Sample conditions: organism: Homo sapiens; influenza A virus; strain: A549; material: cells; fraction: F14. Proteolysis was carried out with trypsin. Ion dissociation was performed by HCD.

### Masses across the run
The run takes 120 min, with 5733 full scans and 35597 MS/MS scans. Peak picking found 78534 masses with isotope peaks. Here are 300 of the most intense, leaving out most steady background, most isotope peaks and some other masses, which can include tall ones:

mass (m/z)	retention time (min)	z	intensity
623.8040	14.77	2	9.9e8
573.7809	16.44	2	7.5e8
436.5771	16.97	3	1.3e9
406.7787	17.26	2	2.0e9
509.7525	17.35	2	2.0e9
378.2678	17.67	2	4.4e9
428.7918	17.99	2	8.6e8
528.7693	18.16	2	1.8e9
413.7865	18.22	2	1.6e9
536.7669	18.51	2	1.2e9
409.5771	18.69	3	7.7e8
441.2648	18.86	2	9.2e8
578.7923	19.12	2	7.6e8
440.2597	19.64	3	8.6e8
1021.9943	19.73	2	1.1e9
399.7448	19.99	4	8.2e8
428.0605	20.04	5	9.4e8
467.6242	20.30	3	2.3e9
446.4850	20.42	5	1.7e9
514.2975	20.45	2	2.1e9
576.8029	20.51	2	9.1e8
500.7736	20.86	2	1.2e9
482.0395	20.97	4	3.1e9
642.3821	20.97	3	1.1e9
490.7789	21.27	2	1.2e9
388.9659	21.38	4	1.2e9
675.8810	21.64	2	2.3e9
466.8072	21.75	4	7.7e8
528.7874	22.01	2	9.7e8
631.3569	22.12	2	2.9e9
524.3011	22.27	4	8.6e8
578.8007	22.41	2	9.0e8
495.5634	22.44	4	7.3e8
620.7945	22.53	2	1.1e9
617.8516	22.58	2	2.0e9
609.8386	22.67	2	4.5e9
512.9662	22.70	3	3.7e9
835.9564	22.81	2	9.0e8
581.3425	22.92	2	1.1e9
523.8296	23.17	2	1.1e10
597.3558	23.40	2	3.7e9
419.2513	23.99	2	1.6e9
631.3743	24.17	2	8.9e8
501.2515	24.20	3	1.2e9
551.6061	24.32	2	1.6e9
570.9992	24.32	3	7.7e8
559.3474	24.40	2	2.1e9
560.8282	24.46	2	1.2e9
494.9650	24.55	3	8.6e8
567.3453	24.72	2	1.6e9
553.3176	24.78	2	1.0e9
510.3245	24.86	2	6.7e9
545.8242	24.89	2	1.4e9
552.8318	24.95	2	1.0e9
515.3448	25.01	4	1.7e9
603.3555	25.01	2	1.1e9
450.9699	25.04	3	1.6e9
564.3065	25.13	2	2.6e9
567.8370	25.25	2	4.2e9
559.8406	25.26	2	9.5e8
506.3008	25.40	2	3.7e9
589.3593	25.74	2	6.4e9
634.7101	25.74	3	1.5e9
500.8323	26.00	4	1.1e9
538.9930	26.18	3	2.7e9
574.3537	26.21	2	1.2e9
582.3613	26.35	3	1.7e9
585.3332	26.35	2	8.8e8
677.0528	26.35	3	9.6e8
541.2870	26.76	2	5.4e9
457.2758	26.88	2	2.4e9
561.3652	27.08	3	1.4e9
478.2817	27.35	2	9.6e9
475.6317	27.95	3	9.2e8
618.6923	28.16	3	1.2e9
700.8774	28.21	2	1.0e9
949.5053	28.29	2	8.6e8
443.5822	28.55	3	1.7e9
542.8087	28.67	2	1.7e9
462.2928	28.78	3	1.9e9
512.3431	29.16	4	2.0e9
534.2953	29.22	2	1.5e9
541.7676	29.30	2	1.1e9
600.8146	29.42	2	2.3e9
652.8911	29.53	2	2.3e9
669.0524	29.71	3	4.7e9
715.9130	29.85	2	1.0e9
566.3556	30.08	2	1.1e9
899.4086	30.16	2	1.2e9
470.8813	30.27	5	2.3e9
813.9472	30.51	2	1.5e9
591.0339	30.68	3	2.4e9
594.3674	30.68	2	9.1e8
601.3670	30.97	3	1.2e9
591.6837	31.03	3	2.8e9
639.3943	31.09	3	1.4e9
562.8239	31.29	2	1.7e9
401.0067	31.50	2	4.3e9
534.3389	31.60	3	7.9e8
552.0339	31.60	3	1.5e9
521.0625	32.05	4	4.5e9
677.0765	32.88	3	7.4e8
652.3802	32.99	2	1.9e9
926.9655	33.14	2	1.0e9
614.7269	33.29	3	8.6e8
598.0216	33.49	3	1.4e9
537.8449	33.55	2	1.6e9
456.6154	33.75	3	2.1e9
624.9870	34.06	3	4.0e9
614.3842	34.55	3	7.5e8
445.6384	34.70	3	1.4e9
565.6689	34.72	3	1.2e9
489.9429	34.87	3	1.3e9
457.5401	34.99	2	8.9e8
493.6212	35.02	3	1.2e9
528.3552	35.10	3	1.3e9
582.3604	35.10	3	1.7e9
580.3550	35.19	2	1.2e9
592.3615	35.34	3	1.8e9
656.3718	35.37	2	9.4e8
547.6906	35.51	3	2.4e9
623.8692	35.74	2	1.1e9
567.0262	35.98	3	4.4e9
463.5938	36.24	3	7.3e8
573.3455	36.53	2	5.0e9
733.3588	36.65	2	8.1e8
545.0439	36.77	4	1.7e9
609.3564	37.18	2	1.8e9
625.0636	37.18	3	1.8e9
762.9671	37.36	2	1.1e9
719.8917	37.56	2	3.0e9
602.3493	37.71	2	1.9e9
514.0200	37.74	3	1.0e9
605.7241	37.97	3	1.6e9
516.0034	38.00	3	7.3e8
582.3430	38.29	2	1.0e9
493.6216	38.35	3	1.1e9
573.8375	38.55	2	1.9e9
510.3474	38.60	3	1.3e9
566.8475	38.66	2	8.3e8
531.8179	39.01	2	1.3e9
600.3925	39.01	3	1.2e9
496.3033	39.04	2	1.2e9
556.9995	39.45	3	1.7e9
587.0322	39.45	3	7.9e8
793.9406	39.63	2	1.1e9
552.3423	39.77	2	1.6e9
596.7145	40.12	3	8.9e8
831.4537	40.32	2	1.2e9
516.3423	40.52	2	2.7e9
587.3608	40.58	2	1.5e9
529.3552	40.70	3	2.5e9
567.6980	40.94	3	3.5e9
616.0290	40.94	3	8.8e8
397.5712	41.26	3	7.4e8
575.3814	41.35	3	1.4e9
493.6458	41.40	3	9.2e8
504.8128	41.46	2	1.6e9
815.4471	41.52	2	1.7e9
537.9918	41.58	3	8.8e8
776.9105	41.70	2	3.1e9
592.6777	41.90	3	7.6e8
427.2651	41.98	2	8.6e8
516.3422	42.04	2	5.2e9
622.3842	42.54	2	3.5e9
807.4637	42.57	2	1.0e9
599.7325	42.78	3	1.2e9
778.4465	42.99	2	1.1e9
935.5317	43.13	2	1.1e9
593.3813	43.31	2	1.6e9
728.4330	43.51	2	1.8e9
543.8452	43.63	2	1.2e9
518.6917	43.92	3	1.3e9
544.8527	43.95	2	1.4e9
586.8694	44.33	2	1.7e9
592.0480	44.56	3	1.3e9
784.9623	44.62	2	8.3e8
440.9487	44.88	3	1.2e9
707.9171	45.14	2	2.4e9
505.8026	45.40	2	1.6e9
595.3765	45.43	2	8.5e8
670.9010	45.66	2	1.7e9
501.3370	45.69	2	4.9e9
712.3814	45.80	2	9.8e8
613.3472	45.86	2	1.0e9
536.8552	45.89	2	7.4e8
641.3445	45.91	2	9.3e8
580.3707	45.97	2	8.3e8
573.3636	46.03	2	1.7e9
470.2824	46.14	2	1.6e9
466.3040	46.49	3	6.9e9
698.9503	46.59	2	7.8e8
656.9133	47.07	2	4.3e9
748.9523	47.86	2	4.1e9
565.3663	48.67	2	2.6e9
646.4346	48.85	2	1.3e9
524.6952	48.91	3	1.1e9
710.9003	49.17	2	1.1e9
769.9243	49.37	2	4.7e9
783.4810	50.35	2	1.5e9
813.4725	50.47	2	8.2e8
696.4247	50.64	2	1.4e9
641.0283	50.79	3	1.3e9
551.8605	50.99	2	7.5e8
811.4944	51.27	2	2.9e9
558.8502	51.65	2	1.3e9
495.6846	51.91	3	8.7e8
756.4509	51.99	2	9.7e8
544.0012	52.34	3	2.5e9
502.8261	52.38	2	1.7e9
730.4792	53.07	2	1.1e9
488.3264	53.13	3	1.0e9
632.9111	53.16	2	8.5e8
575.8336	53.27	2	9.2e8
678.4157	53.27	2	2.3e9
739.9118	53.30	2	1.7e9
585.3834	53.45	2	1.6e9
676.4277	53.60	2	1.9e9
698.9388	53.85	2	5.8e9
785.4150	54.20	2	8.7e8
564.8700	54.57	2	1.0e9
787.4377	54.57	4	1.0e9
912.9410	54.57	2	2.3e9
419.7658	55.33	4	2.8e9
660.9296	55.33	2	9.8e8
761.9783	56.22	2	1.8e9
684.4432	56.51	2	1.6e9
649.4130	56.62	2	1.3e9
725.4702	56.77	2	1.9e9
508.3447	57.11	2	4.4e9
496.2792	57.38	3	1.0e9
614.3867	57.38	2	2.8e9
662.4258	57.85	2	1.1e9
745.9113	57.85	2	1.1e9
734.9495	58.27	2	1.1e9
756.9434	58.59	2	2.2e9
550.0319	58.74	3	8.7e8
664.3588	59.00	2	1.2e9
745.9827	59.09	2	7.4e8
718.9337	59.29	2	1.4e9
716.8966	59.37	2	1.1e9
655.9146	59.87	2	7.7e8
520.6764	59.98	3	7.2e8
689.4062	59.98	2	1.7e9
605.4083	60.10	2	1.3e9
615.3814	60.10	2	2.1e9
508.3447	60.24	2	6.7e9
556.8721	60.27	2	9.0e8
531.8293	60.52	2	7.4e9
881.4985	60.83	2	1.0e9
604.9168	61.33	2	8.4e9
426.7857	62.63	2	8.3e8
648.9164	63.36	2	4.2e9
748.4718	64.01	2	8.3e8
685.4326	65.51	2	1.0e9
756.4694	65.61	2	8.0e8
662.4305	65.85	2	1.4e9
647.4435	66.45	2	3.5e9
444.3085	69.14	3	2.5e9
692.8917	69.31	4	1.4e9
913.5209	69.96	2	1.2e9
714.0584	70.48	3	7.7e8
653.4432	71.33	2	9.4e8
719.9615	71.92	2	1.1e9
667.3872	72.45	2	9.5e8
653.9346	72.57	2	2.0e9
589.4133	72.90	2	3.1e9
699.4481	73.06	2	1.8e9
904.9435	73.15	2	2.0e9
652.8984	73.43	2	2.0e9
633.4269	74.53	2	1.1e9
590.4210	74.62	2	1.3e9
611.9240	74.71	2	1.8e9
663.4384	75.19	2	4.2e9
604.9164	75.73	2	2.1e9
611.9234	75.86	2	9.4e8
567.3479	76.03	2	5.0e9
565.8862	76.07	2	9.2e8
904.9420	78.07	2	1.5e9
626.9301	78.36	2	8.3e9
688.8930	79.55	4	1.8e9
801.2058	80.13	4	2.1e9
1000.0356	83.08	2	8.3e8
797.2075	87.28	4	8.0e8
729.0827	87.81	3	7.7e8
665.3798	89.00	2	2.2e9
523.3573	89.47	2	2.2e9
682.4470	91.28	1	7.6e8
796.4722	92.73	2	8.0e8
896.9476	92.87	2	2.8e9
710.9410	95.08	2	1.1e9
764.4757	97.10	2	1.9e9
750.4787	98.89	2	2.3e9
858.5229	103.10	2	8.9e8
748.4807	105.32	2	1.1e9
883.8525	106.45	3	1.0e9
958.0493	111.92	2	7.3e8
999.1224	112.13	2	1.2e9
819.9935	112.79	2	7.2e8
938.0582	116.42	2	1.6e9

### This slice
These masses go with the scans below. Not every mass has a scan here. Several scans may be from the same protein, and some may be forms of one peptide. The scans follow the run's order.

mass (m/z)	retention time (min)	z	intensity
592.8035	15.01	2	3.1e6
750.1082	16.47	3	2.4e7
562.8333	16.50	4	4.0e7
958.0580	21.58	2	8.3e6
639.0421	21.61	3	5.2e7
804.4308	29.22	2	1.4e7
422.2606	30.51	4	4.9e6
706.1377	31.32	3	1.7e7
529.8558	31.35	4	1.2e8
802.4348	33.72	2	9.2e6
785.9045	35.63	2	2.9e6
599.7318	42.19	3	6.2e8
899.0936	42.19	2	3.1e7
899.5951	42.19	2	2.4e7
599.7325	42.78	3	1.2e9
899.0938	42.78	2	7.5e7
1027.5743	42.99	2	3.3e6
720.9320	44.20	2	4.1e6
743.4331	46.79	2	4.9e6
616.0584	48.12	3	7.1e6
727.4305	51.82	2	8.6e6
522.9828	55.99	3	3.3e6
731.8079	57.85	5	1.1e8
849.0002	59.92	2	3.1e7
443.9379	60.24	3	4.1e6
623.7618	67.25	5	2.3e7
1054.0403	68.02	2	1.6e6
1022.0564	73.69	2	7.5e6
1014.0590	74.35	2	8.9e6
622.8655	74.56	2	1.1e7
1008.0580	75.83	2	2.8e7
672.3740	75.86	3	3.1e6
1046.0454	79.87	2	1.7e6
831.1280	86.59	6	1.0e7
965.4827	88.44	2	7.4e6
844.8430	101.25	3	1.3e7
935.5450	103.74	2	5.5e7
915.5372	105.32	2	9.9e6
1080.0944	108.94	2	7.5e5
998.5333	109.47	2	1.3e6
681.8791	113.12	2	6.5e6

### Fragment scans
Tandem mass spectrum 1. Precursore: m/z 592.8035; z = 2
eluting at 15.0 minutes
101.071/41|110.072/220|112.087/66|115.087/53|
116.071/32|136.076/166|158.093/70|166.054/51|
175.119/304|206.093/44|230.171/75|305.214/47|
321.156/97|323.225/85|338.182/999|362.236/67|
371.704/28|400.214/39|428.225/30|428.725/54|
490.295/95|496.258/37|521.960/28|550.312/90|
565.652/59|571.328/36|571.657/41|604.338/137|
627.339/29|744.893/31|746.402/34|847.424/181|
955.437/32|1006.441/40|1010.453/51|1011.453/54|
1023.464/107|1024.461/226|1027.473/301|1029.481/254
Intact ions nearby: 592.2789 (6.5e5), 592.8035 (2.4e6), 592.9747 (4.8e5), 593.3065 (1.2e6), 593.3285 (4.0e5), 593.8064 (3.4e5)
Matched peaks:
- 101.071: immonium Q
- 112.087: immonium R-17
- 136.076: immonium Y
- 158.093: y1-17
- 175.119: y1
- 305.214: tag ion
- 321.156: y2-17
- 338.182: y2
- 362.236: b1
- 490.295: b2
- 604.338: b3
- 847.424: b5
Assignment: [TMTpro]-GQNQDYR, firm

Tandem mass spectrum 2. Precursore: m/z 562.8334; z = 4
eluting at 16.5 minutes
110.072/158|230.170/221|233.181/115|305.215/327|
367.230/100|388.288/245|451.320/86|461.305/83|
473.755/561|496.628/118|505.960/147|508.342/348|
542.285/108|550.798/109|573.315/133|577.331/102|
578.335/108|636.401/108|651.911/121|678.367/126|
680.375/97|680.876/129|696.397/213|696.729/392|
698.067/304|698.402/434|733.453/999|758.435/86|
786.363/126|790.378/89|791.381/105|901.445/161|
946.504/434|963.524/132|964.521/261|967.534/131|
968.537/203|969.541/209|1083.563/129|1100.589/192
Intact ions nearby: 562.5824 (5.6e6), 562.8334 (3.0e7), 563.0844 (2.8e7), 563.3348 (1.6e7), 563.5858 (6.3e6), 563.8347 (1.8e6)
Matched peaks:
- 110.072: immonium H
- 305.215: tag ion
- 367.230: y4^2
- 451.320: y1
- 473.755: b8^2
- 505.960: b10^3
- 508.342: y2
- 542.285: b9^2
- 636.401: y3
- 651.911: y6^2
- 733.453: y4
- 758.435: b10^2
- 946.504: b8
- 1083.563: b9
Assignment: [TMTpro]-GGR[Dimethyl]GGGGDHK[TMTpro]PQGK[TMTpro], speculative

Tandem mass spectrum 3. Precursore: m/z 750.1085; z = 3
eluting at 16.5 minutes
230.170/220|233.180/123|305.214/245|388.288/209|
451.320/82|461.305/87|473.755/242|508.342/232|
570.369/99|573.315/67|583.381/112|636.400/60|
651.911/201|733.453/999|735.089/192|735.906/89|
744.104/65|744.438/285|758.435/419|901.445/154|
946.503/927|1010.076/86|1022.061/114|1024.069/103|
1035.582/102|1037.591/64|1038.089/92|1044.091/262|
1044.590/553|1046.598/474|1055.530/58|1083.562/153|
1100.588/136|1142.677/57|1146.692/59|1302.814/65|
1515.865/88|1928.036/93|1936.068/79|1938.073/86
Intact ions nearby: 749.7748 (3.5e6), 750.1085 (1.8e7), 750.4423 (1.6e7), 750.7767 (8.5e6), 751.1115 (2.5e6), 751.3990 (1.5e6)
Matched peaks:
- 305.214: tag ion
- 451.320: y1
- 473.755: b8^2
- 508.342: y2
- 570.369: HK[TMTpro] internal
- 583.381: y5^2
- 636.400: y3
- 651.911: y6^2
- 733.453: y4
- 744.104: prec-18^3
- 744.438: prec-17^3
- 758.435: b10^2
- 946.503: b8
- 1083.562: b9
- 1302.814: y6
- 1515.865: b10
Assignment: [TMTpro]-GGR[Dimethyl]GGGGDHK[TMTpro]PQGK[TMTpro], speculative

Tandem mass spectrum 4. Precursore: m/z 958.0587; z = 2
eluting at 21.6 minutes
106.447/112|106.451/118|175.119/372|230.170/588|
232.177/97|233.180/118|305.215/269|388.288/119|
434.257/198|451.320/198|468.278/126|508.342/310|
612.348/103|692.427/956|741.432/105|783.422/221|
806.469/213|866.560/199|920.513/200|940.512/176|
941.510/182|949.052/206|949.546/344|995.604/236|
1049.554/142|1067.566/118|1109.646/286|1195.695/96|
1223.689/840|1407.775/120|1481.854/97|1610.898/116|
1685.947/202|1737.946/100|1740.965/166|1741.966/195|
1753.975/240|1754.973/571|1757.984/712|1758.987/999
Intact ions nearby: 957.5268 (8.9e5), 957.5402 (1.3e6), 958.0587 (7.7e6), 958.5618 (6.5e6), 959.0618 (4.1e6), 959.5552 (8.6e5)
Matched peaks:
- 305.215: tag ion
- 434.257: b1
- 451.320: y1
- 508.342: y2
- 612.348: b5^2
- 692.427: y4
- 741.432: y8^2
- 806.469: y5
- 866.560: b2
- 920.513: y6
- 949.052: prec-18^2
- 949.546: prec-17^2
- 995.604: b3
- 1049.554: y7
- 1109.646: b4
- 1195.695: a5
- 1223.689: b5
- 1407.775: b7
- 1481.854: y8
Assignment: [TMTpro]-EK[TMTpro]ENNPSGK[TMTpro], firm

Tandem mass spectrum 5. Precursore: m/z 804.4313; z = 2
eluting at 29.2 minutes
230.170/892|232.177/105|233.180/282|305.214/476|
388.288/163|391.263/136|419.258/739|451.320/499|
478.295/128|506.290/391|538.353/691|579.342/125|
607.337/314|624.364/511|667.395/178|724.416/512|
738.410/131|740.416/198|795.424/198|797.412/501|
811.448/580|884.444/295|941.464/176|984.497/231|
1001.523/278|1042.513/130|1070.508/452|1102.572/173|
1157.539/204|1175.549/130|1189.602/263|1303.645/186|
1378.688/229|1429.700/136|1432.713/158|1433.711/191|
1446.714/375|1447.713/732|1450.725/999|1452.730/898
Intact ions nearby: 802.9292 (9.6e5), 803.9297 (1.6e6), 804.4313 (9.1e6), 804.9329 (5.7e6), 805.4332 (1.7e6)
Matched peaks:
- 305.214: tag ion
- 391.263: a1
- 419.258: b1
- 451.320: y1
- 478.295: a2
- 506.290: b2
- 538.353: y2
- 579.342: a3
- 607.337: b3
- 667.395: y3
- 724.416: y4
- 795.424: prec-18^2
- 797.412: b4
- 811.448: y5
- 884.444: b5
- 941.464: b6
- 984.497: y6-17
- 1001.523: y6
- 1042.513: a7
- 1070.508: b7
- 1102.572: y7
- 1157.539: b8
- 1189.602: y8
Assignment: [TMTpro]-NSTW[Trp->Kynurenin]SGESK[TMTpro], good

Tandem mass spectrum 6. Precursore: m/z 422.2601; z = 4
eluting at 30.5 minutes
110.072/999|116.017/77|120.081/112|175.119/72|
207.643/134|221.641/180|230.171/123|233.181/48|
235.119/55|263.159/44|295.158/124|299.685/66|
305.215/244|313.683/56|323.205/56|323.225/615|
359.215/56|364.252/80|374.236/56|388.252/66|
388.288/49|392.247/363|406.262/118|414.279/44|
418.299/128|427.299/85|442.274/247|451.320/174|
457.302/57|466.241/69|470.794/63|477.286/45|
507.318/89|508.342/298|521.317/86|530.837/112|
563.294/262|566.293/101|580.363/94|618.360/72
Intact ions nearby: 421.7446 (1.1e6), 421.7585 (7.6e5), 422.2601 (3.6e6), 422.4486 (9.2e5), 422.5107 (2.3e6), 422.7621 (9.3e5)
Matched peaks: no assignments
Assignment: no reliable match

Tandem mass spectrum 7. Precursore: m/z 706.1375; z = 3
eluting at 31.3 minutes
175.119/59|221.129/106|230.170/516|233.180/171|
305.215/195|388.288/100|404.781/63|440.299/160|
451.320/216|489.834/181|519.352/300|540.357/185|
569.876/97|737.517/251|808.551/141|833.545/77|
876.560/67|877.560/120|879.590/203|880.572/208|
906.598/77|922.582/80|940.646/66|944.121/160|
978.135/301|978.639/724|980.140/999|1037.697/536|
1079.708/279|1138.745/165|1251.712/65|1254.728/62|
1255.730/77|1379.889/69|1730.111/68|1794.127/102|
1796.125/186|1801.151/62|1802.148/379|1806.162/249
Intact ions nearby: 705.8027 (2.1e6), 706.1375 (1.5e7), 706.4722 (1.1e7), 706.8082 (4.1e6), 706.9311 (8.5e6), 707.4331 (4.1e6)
Matched peaks:
- 305.215: tag ion
- 404.781: b2^2
- 440.299: b3^2
- 451.320: y1
- 489.834: b4^2
- 519.352: y4^2
- 540.357: b5^2
- 569.876: y5^2
- 737.517: b1
- 808.551: b2
- 833.545: b8^2
- 879.590: b3
- 940.646: y3
- 1037.697: y4
- 1079.708: b5
- 1138.745: y5
- 1379.889: y8
Assignment: [TMTpro]-K[TMTpro]AAVTPGK[TMTpro]K[TMTpro], firm

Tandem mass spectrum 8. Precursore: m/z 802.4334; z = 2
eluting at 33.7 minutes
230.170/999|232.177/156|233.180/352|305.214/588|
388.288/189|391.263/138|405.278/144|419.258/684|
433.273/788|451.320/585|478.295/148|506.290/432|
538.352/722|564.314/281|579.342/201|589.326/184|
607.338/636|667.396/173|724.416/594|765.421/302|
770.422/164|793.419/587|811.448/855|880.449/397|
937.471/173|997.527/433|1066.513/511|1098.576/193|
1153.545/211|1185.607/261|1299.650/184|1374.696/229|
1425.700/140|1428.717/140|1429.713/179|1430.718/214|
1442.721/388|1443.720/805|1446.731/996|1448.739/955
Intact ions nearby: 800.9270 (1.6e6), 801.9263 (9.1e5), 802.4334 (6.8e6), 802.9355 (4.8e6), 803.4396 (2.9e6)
Relative to scan 5, this peptide measures about 4.00 Da lighter. Recurring here: scan 5's b1, b2, b3, y1, y2, y3, y4 and y5. Moved by the same mass: scan 5's b4 to 793.419, b5 to 880.449, b6 to 937.471, b7 to 1066.513, b8 to 1153.545.
Matched peaks:
- 305.214: tag ion
- 391.263: a1
- 419.258: b1
- 451.320: y1
- 478.295: a2
- 506.290: b2
- 538.352: y2
- 579.342: a3
- 589.326: b3-18
- 607.338: b3
- 667.396: y3
- 724.416: y4
- 765.421: a4
- 793.419: b4
- 811.448: y5
- 880.449: b5
- 937.471: b6
- 997.527: y6
- 1066.513: b7
- 1098.576: y7
- 1153.545: b8
- 1185.607: y8
Assignment: [TMTpro]-NSTWSGESK[TMTpro], firm

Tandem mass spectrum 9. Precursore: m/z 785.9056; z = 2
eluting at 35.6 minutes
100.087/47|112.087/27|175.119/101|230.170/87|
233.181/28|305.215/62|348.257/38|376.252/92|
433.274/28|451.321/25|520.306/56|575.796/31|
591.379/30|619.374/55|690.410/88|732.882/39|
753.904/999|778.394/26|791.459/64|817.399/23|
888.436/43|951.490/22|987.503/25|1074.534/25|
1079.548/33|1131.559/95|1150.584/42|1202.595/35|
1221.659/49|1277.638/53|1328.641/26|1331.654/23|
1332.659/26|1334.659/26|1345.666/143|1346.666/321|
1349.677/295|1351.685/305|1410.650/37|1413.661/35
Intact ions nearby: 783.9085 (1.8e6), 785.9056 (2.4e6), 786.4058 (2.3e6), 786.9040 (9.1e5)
Matched peaks:
- 112.087: immonium R-17
- 175.119: y1
- 305.215: tag ion
- 348.257: a1
- 376.252: b1
- 433.274: b2
- 520.306: b3
- 591.379: a4
- 619.374: b4
- 690.410: b5
- 753.904: prec-64^2
- 791.459: b6
- 817.399: y7-64
- 888.436: y8-64
- 951.490: b7
- 987.503: y9-64
- 1074.534: y10-64
- 1079.548: b8
- 1131.559: y11-64
- 1150.584: b9
Assignment: [TMTpro]-AGSVATC[Carbamidomethyl]QAVM[Oxidation]R, firm

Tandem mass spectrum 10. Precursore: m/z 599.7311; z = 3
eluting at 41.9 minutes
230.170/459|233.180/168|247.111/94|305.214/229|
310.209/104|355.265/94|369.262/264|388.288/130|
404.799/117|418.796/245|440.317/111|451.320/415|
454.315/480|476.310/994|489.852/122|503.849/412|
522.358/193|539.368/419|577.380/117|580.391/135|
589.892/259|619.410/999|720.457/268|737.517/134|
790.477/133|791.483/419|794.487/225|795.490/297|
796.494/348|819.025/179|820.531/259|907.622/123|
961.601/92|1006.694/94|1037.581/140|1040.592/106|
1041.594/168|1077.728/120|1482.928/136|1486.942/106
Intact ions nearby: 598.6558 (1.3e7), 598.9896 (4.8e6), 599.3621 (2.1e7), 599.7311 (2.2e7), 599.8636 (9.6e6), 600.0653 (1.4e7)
Matched peaks:
- 305.214: tag ion
- 310.209: y3^2
- 369.262: b1^2
- 418.796: b2^2
- 451.320: y1
- 454.315: b3^2
- 503.849: b4^2
- 522.358: y2
- 539.368: b5^2
- 589.892: b6^2
- 619.410: y3
- 720.457: y4
- 737.517: b1
- 907.622: b3
- 961.601: y7
- 1006.694: b4
- 1077.728: b5
Assignment: [TMTpro]-K[TMTpro]VAVATPAK[TMTpro], firm

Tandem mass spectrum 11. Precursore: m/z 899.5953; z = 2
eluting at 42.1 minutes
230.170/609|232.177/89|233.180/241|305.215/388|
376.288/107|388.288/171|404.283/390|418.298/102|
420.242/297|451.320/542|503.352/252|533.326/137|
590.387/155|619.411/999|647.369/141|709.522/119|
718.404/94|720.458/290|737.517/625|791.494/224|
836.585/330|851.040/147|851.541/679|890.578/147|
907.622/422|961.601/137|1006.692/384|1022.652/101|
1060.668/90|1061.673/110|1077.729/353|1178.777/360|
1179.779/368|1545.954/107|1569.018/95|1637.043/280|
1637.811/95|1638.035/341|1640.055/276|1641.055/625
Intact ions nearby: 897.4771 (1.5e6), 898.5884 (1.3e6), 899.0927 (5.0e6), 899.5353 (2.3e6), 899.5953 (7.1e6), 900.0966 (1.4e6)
Matched peaks:
- 305.215: tag ion
- 451.320: y1
- 619.411: y3
- 709.522: a1
- 720.458: y4
- 737.517: b1
- 791.494: y5
- 836.585: b2
- 907.622: b3
- 961.601: y7
- 1006.692: b4
- 1060.668: y8
- 1061.673: y8 isotope
- 1077.729: b5
- 1178.777: b6
- 1179.779: b6 isotope
Assignment: [TMTpro]-K[TMTpro]VAVATPAK[TMTpro] as its M+1 isotope, firm

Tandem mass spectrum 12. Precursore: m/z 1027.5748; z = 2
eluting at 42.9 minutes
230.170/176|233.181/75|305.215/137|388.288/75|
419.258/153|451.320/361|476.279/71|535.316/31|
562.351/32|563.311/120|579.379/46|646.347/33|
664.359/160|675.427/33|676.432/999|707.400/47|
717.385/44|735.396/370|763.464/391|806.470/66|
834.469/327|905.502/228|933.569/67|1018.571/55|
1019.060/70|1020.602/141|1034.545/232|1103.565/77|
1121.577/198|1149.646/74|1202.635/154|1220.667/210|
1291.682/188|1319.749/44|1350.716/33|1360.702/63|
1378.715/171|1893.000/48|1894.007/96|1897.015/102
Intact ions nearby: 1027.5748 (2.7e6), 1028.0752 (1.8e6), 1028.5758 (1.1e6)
Matched peaks:
- 305.215: tag ion
- 419.258: b1
- 451.320: y1
- 476.279: b2
- 535.316: a3
- 562.351: y2-17
- 563.311: b3
- 579.379: y2
- 646.347: b4-18
- 664.359: b4
- 676.432: y3
- 707.400: a5
- 717.385: b5-18
- 735.396: b5
- 763.464: y4
- 806.470: a6
- 834.469: b6
- 905.502: b7
- 933.569: y6
- 1018.571: prec-18^2
- 1019.060: prec-17^2
- 1020.602: y7
- 1034.545: b8
- 1103.565: b9-18
- 1121.577: b9
- 1149.646: y8
- 1202.635: b10-18
- 1291.682: b11
- 1319.749: y10
- 1350.716: a12
- 1360.702: b12-18
- 1378.715: b12
Assignment: [TMTpro]-NGSTAVAESVASPQK[TMTpro], firm

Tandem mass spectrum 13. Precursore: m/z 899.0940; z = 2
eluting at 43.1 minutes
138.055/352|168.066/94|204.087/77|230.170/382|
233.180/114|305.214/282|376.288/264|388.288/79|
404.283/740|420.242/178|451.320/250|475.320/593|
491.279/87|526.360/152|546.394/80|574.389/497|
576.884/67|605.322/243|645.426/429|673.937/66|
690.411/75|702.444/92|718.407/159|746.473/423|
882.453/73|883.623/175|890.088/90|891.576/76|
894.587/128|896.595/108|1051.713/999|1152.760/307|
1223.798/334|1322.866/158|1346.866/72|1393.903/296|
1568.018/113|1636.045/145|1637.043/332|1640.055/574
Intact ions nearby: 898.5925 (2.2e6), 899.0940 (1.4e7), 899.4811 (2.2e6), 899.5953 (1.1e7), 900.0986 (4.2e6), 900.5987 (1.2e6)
Matched peaks:
- 305.214: tag ion
- 376.288: a1
- 404.283: b1
- 451.320: y1
- 475.320: b2
- 526.360: y4^2
- 546.394: a3
- 574.389: b3
- 576.884: y5^2
- 645.426: b4
- 673.937: b8^2
- 702.444: TPAK[TMTpro] internal
- 746.473: b5
- 883.623: y2
- 890.088: prec-18^2
- 1051.713: y4
- 1152.760: y5
- 1223.798: y6
- 1322.866: y7
- 1346.866: b8
- 1393.903: y8
Assignment: [TMTpro]-VAVATPAK[TMTpro]K[TMTpro], firm

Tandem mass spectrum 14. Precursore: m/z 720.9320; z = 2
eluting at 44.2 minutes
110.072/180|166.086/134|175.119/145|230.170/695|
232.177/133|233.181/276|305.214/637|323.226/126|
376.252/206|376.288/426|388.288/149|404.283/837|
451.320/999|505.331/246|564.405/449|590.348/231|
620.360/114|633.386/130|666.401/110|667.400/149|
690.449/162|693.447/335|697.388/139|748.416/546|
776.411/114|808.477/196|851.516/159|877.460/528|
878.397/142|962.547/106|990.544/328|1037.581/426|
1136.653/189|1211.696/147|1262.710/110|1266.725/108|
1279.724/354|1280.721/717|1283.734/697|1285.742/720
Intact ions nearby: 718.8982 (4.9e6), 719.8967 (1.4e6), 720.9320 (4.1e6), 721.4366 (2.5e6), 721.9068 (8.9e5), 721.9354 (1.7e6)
Matched peaks:
- 305.214: tag ion
- 376.288: a1
- 404.283: b1
- 451.320: y1
- 505.331: b2
- 564.405: y2
- 633.386: b3
- 693.447: y3
- 748.416: b4
- 808.477: y4
- 877.460: b5
- 962.547: a6
- 990.544: b6
- 1037.581: y6
Assignment: [TMTpro]-VTQDELK[TMTpro], firm

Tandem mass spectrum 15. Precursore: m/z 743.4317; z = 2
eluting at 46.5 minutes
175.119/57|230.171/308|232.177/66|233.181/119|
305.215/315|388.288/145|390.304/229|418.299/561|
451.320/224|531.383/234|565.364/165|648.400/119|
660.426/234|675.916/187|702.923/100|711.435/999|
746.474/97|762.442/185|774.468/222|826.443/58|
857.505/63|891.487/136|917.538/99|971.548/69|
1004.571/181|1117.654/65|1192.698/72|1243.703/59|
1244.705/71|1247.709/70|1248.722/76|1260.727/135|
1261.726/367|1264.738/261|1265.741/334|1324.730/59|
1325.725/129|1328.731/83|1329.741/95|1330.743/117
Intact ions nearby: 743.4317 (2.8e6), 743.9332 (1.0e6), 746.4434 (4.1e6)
Matched peaks:
- 305.215: tag ion
- 390.304: a1
- 418.299: b1
- 451.320: y1
- 531.383: b2
- 565.364: y2
- 648.400: y3-64
- 660.426: b3
- 711.435: prec-64^2
- 746.474: a4
- 762.442: y4-64
- 774.468: b4
- 826.443: y4
- 857.505: b5-64
- 891.487: y5-64
- 971.548: b6-64
- 1004.571: y6-64
Assignment: [TMTpro]-LLENM[Oxidation]NK[TMTpro], firm

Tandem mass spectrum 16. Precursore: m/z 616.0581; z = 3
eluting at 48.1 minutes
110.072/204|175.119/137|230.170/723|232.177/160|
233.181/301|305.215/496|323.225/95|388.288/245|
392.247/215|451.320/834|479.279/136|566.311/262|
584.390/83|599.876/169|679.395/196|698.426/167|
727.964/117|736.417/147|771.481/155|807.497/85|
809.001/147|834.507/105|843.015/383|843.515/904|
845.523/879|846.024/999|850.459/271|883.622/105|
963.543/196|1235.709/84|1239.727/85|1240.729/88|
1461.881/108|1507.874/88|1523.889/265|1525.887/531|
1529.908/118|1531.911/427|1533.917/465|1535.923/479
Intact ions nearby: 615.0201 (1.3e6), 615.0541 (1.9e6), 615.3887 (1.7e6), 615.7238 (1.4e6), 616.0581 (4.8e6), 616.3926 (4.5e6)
Matched peaks:
- 305.215: tag ion
- 392.247: b1
- 451.320: y1
- 479.279: b2
- 566.311: b3
- 584.390: y5^2
- 679.395: b4
- 698.426: b8^2
- 727.964: y8^2
- 736.417: b5
- 850.459: b6
- 883.622: y2
- 963.543: b7
Assignment: [TMTpro]-SSSLGNLK[TMTpro]K[TMTpro], firm

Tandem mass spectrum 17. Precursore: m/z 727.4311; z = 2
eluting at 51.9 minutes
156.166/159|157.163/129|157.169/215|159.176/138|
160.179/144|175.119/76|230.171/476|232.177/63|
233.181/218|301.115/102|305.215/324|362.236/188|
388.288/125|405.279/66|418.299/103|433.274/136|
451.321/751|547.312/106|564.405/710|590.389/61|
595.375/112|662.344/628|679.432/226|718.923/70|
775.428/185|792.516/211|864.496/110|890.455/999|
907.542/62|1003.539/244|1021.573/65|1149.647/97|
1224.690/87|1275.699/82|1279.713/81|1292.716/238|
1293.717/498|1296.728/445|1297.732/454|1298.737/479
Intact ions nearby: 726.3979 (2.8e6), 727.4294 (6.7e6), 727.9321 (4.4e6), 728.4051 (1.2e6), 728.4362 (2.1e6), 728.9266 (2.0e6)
Matched peaks:
- 301.115: AND internal
- 305.215: tag ion
- 362.236: b1
- 405.279: a2
- 433.274: b2
- 451.321: y1
- 547.312: b3
- 564.405: y2
- 662.344: b4
- 679.432: y3
- 718.923: prec-17^2
- 775.428: b5
- 792.516: y4
- 890.455: b6
- 907.542: y5
- 1003.539: b7
Assignment: [TMTpro]-GANDLDIK[TMTpro], firm

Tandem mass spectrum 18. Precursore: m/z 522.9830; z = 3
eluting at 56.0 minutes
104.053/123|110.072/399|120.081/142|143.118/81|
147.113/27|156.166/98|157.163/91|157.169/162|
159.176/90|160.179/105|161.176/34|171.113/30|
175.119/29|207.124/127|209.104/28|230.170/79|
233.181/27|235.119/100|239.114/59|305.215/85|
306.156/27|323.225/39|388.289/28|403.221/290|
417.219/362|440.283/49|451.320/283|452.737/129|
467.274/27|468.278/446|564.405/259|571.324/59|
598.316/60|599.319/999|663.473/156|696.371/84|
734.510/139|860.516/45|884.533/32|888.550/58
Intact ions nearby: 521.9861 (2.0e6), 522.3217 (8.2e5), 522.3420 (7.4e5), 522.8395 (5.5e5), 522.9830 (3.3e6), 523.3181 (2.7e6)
Matched peaks:
- 104.053: immonium M
- 110.072: immonium H
- 143.118: AV-28 internal
- 171.113: AV internal
- 207.124: PH-28 internal
- 209.104: HA internal
- 235.119: PH internal
- 305.215: tag ion
- 306.156: PHA internal
- 417.219: b4^2
- 440.283: a1
- 451.320: y1
- 452.737: b5^2
- 468.278: b1
- 564.405: y2
- 571.324: a2
- 599.319: b2
- 663.473: y3
- 696.371: b3
- 734.510: y4
Assignment: [TMTpro]-YMPHAVLK[TMTpro], firm

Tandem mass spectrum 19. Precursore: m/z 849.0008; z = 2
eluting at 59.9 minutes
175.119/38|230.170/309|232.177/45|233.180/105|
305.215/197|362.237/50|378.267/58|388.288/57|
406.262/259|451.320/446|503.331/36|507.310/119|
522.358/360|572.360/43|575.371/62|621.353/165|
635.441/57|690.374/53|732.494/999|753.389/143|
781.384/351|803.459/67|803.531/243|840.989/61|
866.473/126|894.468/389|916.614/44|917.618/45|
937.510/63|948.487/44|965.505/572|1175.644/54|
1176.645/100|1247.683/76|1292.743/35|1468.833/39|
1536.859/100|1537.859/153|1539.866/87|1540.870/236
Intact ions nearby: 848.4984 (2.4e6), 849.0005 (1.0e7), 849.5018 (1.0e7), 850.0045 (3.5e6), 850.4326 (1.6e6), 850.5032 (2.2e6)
Matched peaks:
- 305.215: tag ion
- 378.267: a1
- 406.262: b1
- 451.320: y1
- 507.310: b2
- 522.358: y2
- 621.353: b3
- 635.441: y3
- 732.494: y4
- 753.389: a4
- 781.384: b4
- 803.531: y5
- 866.473: a5
- 894.468: b5
- 916.614: y6
- 917.618: y6 isotope
- 937.510: a6
- 948.487: b6-17
- 965.505: b6
- 1175.644: b8
Assignment: [TMTpro]-TTNC[Carbamidomethyl]LAPLAK[TMTpro], firm

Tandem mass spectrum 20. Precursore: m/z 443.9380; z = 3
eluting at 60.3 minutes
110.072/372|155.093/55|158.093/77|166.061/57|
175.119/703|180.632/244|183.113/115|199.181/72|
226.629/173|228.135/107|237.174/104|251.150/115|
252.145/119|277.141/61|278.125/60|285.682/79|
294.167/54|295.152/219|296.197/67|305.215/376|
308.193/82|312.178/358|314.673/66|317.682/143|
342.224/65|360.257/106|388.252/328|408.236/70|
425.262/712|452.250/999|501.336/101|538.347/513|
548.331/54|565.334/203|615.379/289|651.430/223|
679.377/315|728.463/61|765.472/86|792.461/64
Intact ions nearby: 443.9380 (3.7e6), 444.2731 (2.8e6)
Matched peaks:
- 110.072: immonium H
- 158.093: y1-17
- 175.119: y1
- 228.135: LN internal
- 251.150: IH internal
- 294.167: y2-18
- 295.152: y2-17
- 305.215: tag ion
- 312.178: y2
- 408.236: y3-17
- 425.262: y3
- 452.250: b1
- 501.336: b2-64
- 538.347: y4
- 565.334: b2
- 615.379: b3-64
- 651.430: y5
- 679.377: b3
- 728.463: b4-64
- 765.472: y6
- 792.461: b4
Assignment: [TMTpro]-M[Oxidation]LNLLIHR, firm

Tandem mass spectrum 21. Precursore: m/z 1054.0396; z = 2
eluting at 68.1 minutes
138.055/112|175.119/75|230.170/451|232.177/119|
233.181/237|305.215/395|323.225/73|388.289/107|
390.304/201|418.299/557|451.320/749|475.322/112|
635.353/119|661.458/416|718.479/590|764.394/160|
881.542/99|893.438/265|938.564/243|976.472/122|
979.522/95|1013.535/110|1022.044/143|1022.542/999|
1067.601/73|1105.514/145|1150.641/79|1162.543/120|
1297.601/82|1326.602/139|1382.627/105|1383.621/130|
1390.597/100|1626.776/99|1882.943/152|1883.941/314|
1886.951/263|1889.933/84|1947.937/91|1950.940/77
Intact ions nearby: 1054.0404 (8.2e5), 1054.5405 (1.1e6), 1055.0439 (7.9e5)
Matched peaks:
- 305.215: tag ion
- 390.304: a1
- 418.299: b1
- 451.320: y1
- 475.322: b2
- 635.353: b3
- 661.458: y3
- 718.479: y4
- 764.394: b4
- 881.542: y5
- 893.438: b5
- 938.564: y6
- 976.472: b6-64
- 1022.044: prec-64^2
- 1067.601: y7
- 1105.514: b7-64
- 1150.641: y8-64
- 1162.543: b8-64
- 1382.627: b10-64
- 1383.621: b10-64 isotope
Assignment: [TMTpro]-LGC[Carbamidomethyl]EEM[Oxidation]EGYGPLK[TMTpro], firm

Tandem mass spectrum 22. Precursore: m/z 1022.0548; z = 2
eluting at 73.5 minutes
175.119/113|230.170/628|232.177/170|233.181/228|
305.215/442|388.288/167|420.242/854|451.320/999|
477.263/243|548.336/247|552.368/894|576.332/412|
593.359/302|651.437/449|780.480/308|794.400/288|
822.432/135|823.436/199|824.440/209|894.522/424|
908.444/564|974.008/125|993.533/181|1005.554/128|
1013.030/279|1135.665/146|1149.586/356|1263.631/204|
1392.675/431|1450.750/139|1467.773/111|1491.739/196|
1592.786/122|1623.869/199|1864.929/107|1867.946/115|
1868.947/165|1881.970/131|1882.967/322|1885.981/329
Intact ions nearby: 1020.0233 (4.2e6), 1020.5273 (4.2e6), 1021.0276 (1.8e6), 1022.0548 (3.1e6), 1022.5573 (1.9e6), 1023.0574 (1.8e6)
Matched peaks:
- 305.215: tag ion
- 420.242: b1
- 451.320: y1
- 477.263: b2
- 548.336: a3
- 552.368: y2
- 576.332: b3
- 651.437: y3
- 780.480: y4
- 794.400: b4
- 894.522: y5
- 908.444: b5
- 1005.554: y6-17
- 1135.665: y7
- 1149.586: b7
- 1263.631: b8
- 1392.675: b9
- 1450.750: y9-17
- 1467.773: y9
- 1491.739: b10
- 1592.786: b11
- 1623.869: y11
Assignment: [TMTpro]-DGVW[Dioxidation]NLQNEVTK[TMTpro], good

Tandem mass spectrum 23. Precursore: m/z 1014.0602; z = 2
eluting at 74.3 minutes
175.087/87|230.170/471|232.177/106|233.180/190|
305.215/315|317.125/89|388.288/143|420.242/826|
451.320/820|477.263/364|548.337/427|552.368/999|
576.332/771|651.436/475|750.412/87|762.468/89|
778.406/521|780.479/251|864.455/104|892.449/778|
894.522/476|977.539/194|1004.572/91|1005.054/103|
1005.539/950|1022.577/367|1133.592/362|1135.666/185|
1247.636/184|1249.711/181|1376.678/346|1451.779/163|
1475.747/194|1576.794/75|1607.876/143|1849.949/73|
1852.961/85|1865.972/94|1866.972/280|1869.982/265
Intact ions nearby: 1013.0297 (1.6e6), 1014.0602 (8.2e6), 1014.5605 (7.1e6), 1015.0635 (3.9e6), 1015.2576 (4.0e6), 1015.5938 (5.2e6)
Against scan 22, this peptide measures about 15.99 Da lighter. Recurring here: scan 22's b2, b3, y1, y2, y3, y4, y5 and y7. Shifted by that mass: that scan's b4 to 778.406, b5 to 892.449, b7 to 1133.592, b8 to 1247.636, b9 to 1376.678.
Matched peaks:
- 305.215: tag ion
- 317.125: W[Oxidation]N internal
- 420.242: b1
- 451.320: y1
- 477.263: b2
- 548.337: a3
- 552.368: y2
- 576.332: b3
- 651.436: y3
- 750.412: a4
- 762.468: y4-18
- 778.406: b4
- 780.479: y4
- 864.455: a5
- 892.449: b5
- 894.522: y5
- 977.539: a6
- 1004.572: y6-18
- 1005.054: prec-18^2
- 1005.539: b6
- 1022.577: y6
- 1133.592: b7
- 1135.666: y7
- 1247.636: b8
- 1249.711: y8
- 1376.678: b9
- 1451.779: y9
- 1475.747: b10
- 1576.794: b11
- 1607.876: y11
Assignment: [TMTpro]-DGVW[Oxidation]NLQNEVTK[TMTpro], good

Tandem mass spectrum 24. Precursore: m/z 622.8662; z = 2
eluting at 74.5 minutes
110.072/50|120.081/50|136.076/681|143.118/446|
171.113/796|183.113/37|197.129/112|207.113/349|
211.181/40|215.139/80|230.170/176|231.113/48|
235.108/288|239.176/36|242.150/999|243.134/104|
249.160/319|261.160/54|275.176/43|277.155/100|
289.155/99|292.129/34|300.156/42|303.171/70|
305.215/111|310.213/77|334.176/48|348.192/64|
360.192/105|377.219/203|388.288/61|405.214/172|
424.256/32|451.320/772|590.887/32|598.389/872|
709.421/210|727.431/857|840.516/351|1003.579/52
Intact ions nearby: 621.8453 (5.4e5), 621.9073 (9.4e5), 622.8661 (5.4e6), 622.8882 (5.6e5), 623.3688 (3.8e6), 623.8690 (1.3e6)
Matched peaks:
- 120.081: immonium F
- 136.076: immonium Y
- 143.118: a2
- 171.113: b2
- 207.113: AY-28 internal
- 215.139: IE-28 internal
- 235.108: AY internal
- 242.150: b3
- 243.134: IE internal
- 249.160: YI-28 internal
- 277.155: YI internal
- 305.215: tag ion
- 348.192: IAY internal
- 377.219: a4
- 405.214: b4
- 451.320: y1
- 598.389: y2
- 709.421: y3-18
- 727.431: y3
- 840.516: y4
- 1003.579: y5
Assignment: GIAYIEFK[TMTpro], firm

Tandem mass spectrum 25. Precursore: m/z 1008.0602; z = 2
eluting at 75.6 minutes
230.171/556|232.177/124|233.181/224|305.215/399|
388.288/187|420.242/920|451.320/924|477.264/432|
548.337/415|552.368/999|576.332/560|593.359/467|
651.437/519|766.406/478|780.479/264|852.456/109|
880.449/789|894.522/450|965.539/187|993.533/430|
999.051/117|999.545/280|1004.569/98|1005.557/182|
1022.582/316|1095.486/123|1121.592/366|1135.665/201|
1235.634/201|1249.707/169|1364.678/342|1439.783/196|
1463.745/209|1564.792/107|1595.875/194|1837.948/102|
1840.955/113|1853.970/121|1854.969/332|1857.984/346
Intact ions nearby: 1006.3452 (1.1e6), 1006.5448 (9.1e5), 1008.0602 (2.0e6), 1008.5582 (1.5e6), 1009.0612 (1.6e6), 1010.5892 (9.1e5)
Relative to scan 23, this peptide measures about 12.00 Da lighter. The peaks in common include scan 23's y1, y2, y3, y4, y5, y6, y7 and y8. Moved by the same mass: that scan's b4 to 766.406, b5 to 880.449, b6 to 993.533, b7 to 1121.592, b8 to 1235.634.
Matched peaks:
- 305.215: tag ion
- 420.242: b1
- 451.320: y1
- 477.264: b2
- 548.337: a3
- 552.368: y2
- 576.332: b3
- 651.437: y3
- 766.406: b4
- 780.479: y4
- 852.456: a5
- 880.449: b5
- 894.522: y5
- 965.539: a6
- 993.533: b6
- 999.051: prec-18^2
- 999.545: prec-17^2
- 1004.569: y6-18
- 1005.557: y6-17
- 1022.582: y6
- 1121.592: b7
- 1135.665: y7
- 1235.634: b8
- 1249.707: y8
- 1364.678: b9
- 1439.783: y9
- 1463.745: b10
- 1564.792: b11
- 1595.875: y11
Assignment: [TMTpro]-DGVW[Trp->Kynurenin]NLQNEVTK[TMTpro], good

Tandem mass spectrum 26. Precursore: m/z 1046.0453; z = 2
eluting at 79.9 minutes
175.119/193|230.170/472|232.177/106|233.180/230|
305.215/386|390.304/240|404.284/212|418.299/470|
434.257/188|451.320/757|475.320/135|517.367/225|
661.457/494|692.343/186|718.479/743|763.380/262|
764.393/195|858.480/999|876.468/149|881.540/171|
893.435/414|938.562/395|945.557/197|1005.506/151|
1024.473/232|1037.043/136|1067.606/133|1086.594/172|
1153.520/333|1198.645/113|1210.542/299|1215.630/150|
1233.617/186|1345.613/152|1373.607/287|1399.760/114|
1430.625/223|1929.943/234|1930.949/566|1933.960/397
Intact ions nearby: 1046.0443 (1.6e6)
Compared with scan 21, this peptide measures about 15.99 Da lighter. Shared peaks include scan 21's b4, b5, y1, y3, y4, y5, y6 and y7.
Matched peaks:
- 305.215: tag ion
- 390.304: a1
- 418.299: b1
- 451.320: y1
- 475.320: b2
- 661.457: y3
- 718.479: y4
- 764.393: b4
- 881.540: y5
- 893.435: b5
- 938.562: y6
- 1024.473: b6
- 1037.043: prec-18^2
- 1067.606: y7
- 1153.520: b7
- 1198.645: y8
- 1210.542: b8
- 1345.613: a9
- 1373.607: b9
- 1430.625: b10
Assignment: [TMTpro]-LGC[Carbamidomethyl]EEMEGYGPLK[TMTpro], firm

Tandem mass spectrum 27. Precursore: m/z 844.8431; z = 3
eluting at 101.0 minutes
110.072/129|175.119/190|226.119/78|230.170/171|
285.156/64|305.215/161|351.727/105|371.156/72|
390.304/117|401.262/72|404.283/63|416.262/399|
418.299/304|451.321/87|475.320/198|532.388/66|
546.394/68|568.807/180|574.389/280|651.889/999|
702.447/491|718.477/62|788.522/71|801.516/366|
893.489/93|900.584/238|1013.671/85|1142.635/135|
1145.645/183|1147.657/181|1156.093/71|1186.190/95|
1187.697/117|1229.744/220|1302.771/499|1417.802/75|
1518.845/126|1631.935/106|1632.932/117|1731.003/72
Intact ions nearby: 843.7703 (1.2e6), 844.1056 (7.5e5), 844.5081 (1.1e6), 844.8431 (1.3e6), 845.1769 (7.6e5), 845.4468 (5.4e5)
Matched peaks: no assignments
Assignment: no peptide assigned

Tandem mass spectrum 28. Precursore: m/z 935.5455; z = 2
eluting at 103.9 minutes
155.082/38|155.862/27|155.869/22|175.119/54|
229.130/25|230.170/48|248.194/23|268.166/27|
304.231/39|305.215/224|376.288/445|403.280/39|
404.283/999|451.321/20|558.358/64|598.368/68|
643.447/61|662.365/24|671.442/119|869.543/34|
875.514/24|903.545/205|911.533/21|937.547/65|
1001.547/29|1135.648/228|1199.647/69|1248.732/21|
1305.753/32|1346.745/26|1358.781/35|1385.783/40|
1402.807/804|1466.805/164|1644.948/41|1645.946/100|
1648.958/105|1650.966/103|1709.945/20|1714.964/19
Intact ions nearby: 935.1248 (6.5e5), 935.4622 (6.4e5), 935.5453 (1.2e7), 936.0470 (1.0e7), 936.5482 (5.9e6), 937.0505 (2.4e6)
Matched peaks:
- 155.082: PG internal
- 175.119: y1
- 268.166: PGL internal
- 305.215: tag ion
- 376.288: a1
- 404.283: b1
- 558.358: b3
- 598.368: y5-64
- 643.447: a4
- 662.365: y5
- 671.442: b4
- 869.543: b6
- 903.545: prec-64^2
- 937.547: y8-64
- 1001.547: y8
- 1135.648: y10-64
- 1199.647: y10
- 1248.732: y11-64
- 1305.753: y12-64
- 1402.807: y13-64
- 1466.805: y13
Assignment: [TMTpro]-VPGLPTPIENM[Oxidation]ILR, good

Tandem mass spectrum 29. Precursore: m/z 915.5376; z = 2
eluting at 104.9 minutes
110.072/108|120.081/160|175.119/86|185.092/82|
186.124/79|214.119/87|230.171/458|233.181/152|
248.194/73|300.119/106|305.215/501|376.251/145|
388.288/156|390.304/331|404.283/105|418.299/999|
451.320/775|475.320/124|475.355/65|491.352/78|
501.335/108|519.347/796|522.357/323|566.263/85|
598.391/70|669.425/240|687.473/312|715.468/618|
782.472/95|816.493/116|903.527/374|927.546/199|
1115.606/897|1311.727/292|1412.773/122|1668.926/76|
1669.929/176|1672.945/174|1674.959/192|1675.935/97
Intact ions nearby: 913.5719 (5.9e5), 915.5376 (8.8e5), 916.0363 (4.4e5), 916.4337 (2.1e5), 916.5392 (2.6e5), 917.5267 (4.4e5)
Matched peaks:
- 120.081: immonium F
- 300.119: PDS internal
- 305.215: tag ion
- 390.304: a1
- 418.299: b1
- 451.320: y1
- 491.352: a2
- 501.335: b2-18
- 519.347: b2
- 522.357: y2
- 598.391: b3-18
- 669.425: y3
- 687.473: a4
- 715.468: b4
- 816.493: y4
- 903.527: y5
- 927.546: b6
- 1115.606: y7
- 1311.727: y9
- 1412.773: y10
Assignment: [TMTpro]-LTPVPDSFFAK[TMTpro], firm

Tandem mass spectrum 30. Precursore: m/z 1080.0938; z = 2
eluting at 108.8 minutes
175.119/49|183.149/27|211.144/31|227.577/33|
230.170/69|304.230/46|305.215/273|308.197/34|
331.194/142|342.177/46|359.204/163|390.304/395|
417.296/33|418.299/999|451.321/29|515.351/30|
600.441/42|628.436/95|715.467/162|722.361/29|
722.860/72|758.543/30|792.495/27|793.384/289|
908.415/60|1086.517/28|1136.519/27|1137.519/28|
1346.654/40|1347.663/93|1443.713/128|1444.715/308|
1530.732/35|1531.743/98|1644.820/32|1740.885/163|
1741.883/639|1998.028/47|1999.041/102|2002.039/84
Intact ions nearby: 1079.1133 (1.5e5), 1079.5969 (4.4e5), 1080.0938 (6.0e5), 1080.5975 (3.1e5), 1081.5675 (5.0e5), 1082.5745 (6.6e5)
Matched peaks:
- 175.119: y1
- 183.149: PL-28 internal
- 211.144: PL internal
- 305.215: tag ion
- 308.197: PPL internal
- 342.177: y3-17
- 359.204: y3
- 390.304: a1
- 418.299: b1
- 515.351: b2
- 600.441: a3
- 628.436: b3
- 715.467: b4
- 722.361: y13^2
- 722.860: y13^2 isotope
- 793.384: y7
- 908.415: y8
- 1136.519: y10
- 1137.519: y10 isotope
- 1346.654: y12
- 1347.663: y12 isotope
- 1443.713: y13
- 1444.715: y13 isotope
- 1530.732: y14
- 1531.743: y14 isotope
- 1740.885: y16
- 1741.883: y16 isotope
Assignment: [TMTpro]-LPLSPPLVEDSAFEPSR as its M+1 isotope, firm

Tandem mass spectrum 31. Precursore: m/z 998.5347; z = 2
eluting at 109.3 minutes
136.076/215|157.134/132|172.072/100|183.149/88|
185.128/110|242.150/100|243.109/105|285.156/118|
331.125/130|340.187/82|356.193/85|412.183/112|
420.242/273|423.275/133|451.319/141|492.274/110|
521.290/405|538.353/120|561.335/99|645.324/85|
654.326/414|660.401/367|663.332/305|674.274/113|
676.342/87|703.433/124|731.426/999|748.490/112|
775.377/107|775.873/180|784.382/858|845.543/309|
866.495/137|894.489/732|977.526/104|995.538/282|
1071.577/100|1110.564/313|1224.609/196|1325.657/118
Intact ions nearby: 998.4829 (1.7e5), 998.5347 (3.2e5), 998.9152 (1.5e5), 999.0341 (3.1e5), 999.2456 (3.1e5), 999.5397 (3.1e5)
Matched peaks:
- 136.076: immonium Y
- 157.134: IA-28 internal
- 172.072: NG internal
- 185.128: IA internal
- 242.150: GIA internal
- 243.109: ANG internal
- 285.156: NGI internal
- 331.125: TDN internal
- 356.193: ANGI internal
- 420.242: b1
- 521.290: b2
- 703.433: a4
- 731.426: b4
- 866.495: a5
- 894.489: b5
- 977.526: b6-18
- 995.538: b6
- 1110.564: b7
- 1224.609: b8
- 1325.657: b9
Assignment: [TMTpro]-DTPLYTDNTANGIALL, firm

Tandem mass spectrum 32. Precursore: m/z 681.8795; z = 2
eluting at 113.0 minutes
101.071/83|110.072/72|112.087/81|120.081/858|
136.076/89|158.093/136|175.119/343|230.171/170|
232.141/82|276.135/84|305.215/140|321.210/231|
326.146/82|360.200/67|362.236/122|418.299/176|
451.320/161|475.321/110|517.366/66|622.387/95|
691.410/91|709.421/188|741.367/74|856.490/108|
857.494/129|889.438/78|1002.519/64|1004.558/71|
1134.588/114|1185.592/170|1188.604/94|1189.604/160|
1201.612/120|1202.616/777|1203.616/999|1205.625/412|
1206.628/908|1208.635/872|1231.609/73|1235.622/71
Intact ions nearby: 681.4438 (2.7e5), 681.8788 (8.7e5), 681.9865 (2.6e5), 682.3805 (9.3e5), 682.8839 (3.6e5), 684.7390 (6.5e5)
Matched peaks:
- 101.071: immonium Q
- 112.087: immonium R-17
- 120.081: immonium F
- 158.093: y1-17
- 175.119: y1
- 232.141: y2
- 305.215: tag ion
- 360.200: y3
- 362.236: b1
- 475.321: b2
- 622.387: b3
- 691.410: b4-18
- 709.421: b4
- 741.367: y6
- 856.490: b5
Assignment: [TMTpro]-GLFSFFQGR, firm

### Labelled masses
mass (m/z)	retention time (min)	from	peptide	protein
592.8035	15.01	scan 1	[TMTpro]-GQNQDYR	NCL
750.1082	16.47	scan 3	[TMTpro]-GGR[Dimethyl]GGGGDHK[TMTpro]PQGK[TMTpro] (only a guess)	NCL, if the peptide is right
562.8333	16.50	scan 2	[TMTpro]-GGR[Dimethyl]GGGGDHK[TMTpro]PQGK[TMTpro] (only a guess)	NCL, if the peptide is right
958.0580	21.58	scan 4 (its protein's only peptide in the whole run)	[TMTpro]-EK[TMTpro]ENNPSGK[TMTpro]	KDM2A (rests on one peptide)
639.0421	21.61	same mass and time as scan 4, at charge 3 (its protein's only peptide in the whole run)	[TMTpro]-EK[TMTpro]ENNPSGK[TMTpro]	KDM2A (rests on one peptide)
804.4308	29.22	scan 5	[TMTpro]-NSTW[Trp->Kynurenin]SGESK[TMTpro]	NCL
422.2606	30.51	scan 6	unknown	-
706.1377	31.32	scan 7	[TMTpro]-K[TMTpro]AAVTPGK[TMTpro]K[TMTpro]	NCL
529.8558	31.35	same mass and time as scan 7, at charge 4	[TMTpro]-K[TMTpro]AAVTPGK[TMTpro]K[TMTpro]	NCL
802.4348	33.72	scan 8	[TMTpro]-NSTWSGESK[TMTpro]	NCL
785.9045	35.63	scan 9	[TMTpro]-AGSVATC[Carbamidomethyl]QAVM[Oxidation]R	PRPF6
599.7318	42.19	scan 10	[TMTpro]-K[TMTpro]VAVATPAK[TMTpro]	NCL
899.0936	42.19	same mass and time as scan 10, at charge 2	[TMTpro]-K[TMTpro]VAVATPAK[TMTpro]	NCL
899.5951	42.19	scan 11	[TMTpro]-K[TMTpro]VAVATPAK[TMTpro] as its M+1 isotope	NCL
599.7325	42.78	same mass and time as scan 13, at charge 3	[TMTpro]-VAVATPAK[TMTpro]K[TMTpro]	NCL
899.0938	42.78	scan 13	[TMTpro]-VAVATPAK[TMTpro]K[TMTpro]	NCL
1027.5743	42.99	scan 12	[TMTpro]-NGSTAVAESVASPQK[TMTpro]	TP53BP1
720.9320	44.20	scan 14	[TMTpro]-VTQDELK[TMTpro]	NCL
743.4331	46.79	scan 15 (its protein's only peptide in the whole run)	[TMTpro]-LLENM[Oxidation]NK[TMTpro]	BLOC1S2 (rests on one peptide)
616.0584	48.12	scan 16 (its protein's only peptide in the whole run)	[TMTpro]-SSSLGNLK[TMTpro]K[TMTpro]	PPFIBP1 (rests on one peptide)
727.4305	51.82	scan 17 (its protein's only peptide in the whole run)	[TMTpro]-GANDLDIK[TMTpro]	COL5A2 (rests on one peptide)
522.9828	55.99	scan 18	[TMTpro]-YMPHAVLK[TMTpro]	PRPF8
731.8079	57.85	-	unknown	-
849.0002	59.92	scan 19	[TMTpro]-TTNC[Carbamidomethyl]LAPLAK[TMTpro]	GAPDH (or a close relative)
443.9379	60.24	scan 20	[TMTpro]-M[Oxidation]LNLLIHR	PRPF8
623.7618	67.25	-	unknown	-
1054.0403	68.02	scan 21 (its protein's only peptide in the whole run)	[TMTpro]-LGC[Carbamidomethyl]EEM[Oxidation]EGYGPLK[TMTpro]	PDPK1 (or a close relative) (rests on one peptide)
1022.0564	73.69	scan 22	[TMTpro]-DGVW[Dioxidation]NLQNEVTK[TMTpro]	PRPF8
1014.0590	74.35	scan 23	[TMTpro]-DGVW[Oxidation]NLQNEVTK[TMTpro]	PRPF8
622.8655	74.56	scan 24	GIAYIEFK[TMTpro]	NCL
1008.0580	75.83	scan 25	[TMTpro]-DGVW[Trp->Kynurenin]NLQNEVTK[TMTpro]	PRPF8
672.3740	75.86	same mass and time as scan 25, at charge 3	[TMTpro]-DGVW[Trp->Kynurenin]NLQNEVTK[TMTpro]	PRPF8
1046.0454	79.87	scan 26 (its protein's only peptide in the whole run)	[TMTpro]-LGC[Carbamidomethyl]EEMEGYGPLK[TMTpro]	PDPK1 (or a close relative) (rests on one peptide)
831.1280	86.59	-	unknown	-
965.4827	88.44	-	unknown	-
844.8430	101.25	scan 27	unknown	-
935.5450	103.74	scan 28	[TMTpro]-VPGLPTPIENM[Oxidation]ILR	PRPF8
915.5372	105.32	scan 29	[TMTpro]-LTPVPDSFFAK[TMTpro]	PRPF6
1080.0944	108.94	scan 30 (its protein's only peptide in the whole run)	[TMTpro]-LPLSPPLVEDSAFEPSR as its M+1 isotope	MOCS2 (rests on one peptide)
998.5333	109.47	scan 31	[TMTpro]-DTPLYTDNTANGIALL	PRPF8
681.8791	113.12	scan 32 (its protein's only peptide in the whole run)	[TMTpro]-GLFSFFQGR	MAU2 (rests on one peptide)

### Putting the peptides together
- Scans 1, 5, 7, 8, 10, 11, 13, 14 and 24: 7 peptides of Nucleolin (NCL, P19338). These scans cover residues 71-88, 404-410, 430-437, 468-474 and 478-486 of its 710 residues. Scans 2 and 3 may belong here too.
- Scans 9 and 29: 2 peptides of Pre-mRNA-processing factor 6 (PRPF6, O94906). These scans cover residues 179-189 and 516-527 of its 941 residues.
- Scans 18, 20, 22, 23, 25, 28 and 31: 5 peptides of Pre-mRNA-processing-splicing factor 8 (PRPF8, Q6P2Q9). These scans cover residues 94-101, 390-405, 503-510, 728-741 and 1211-1222 of its 2335 residues.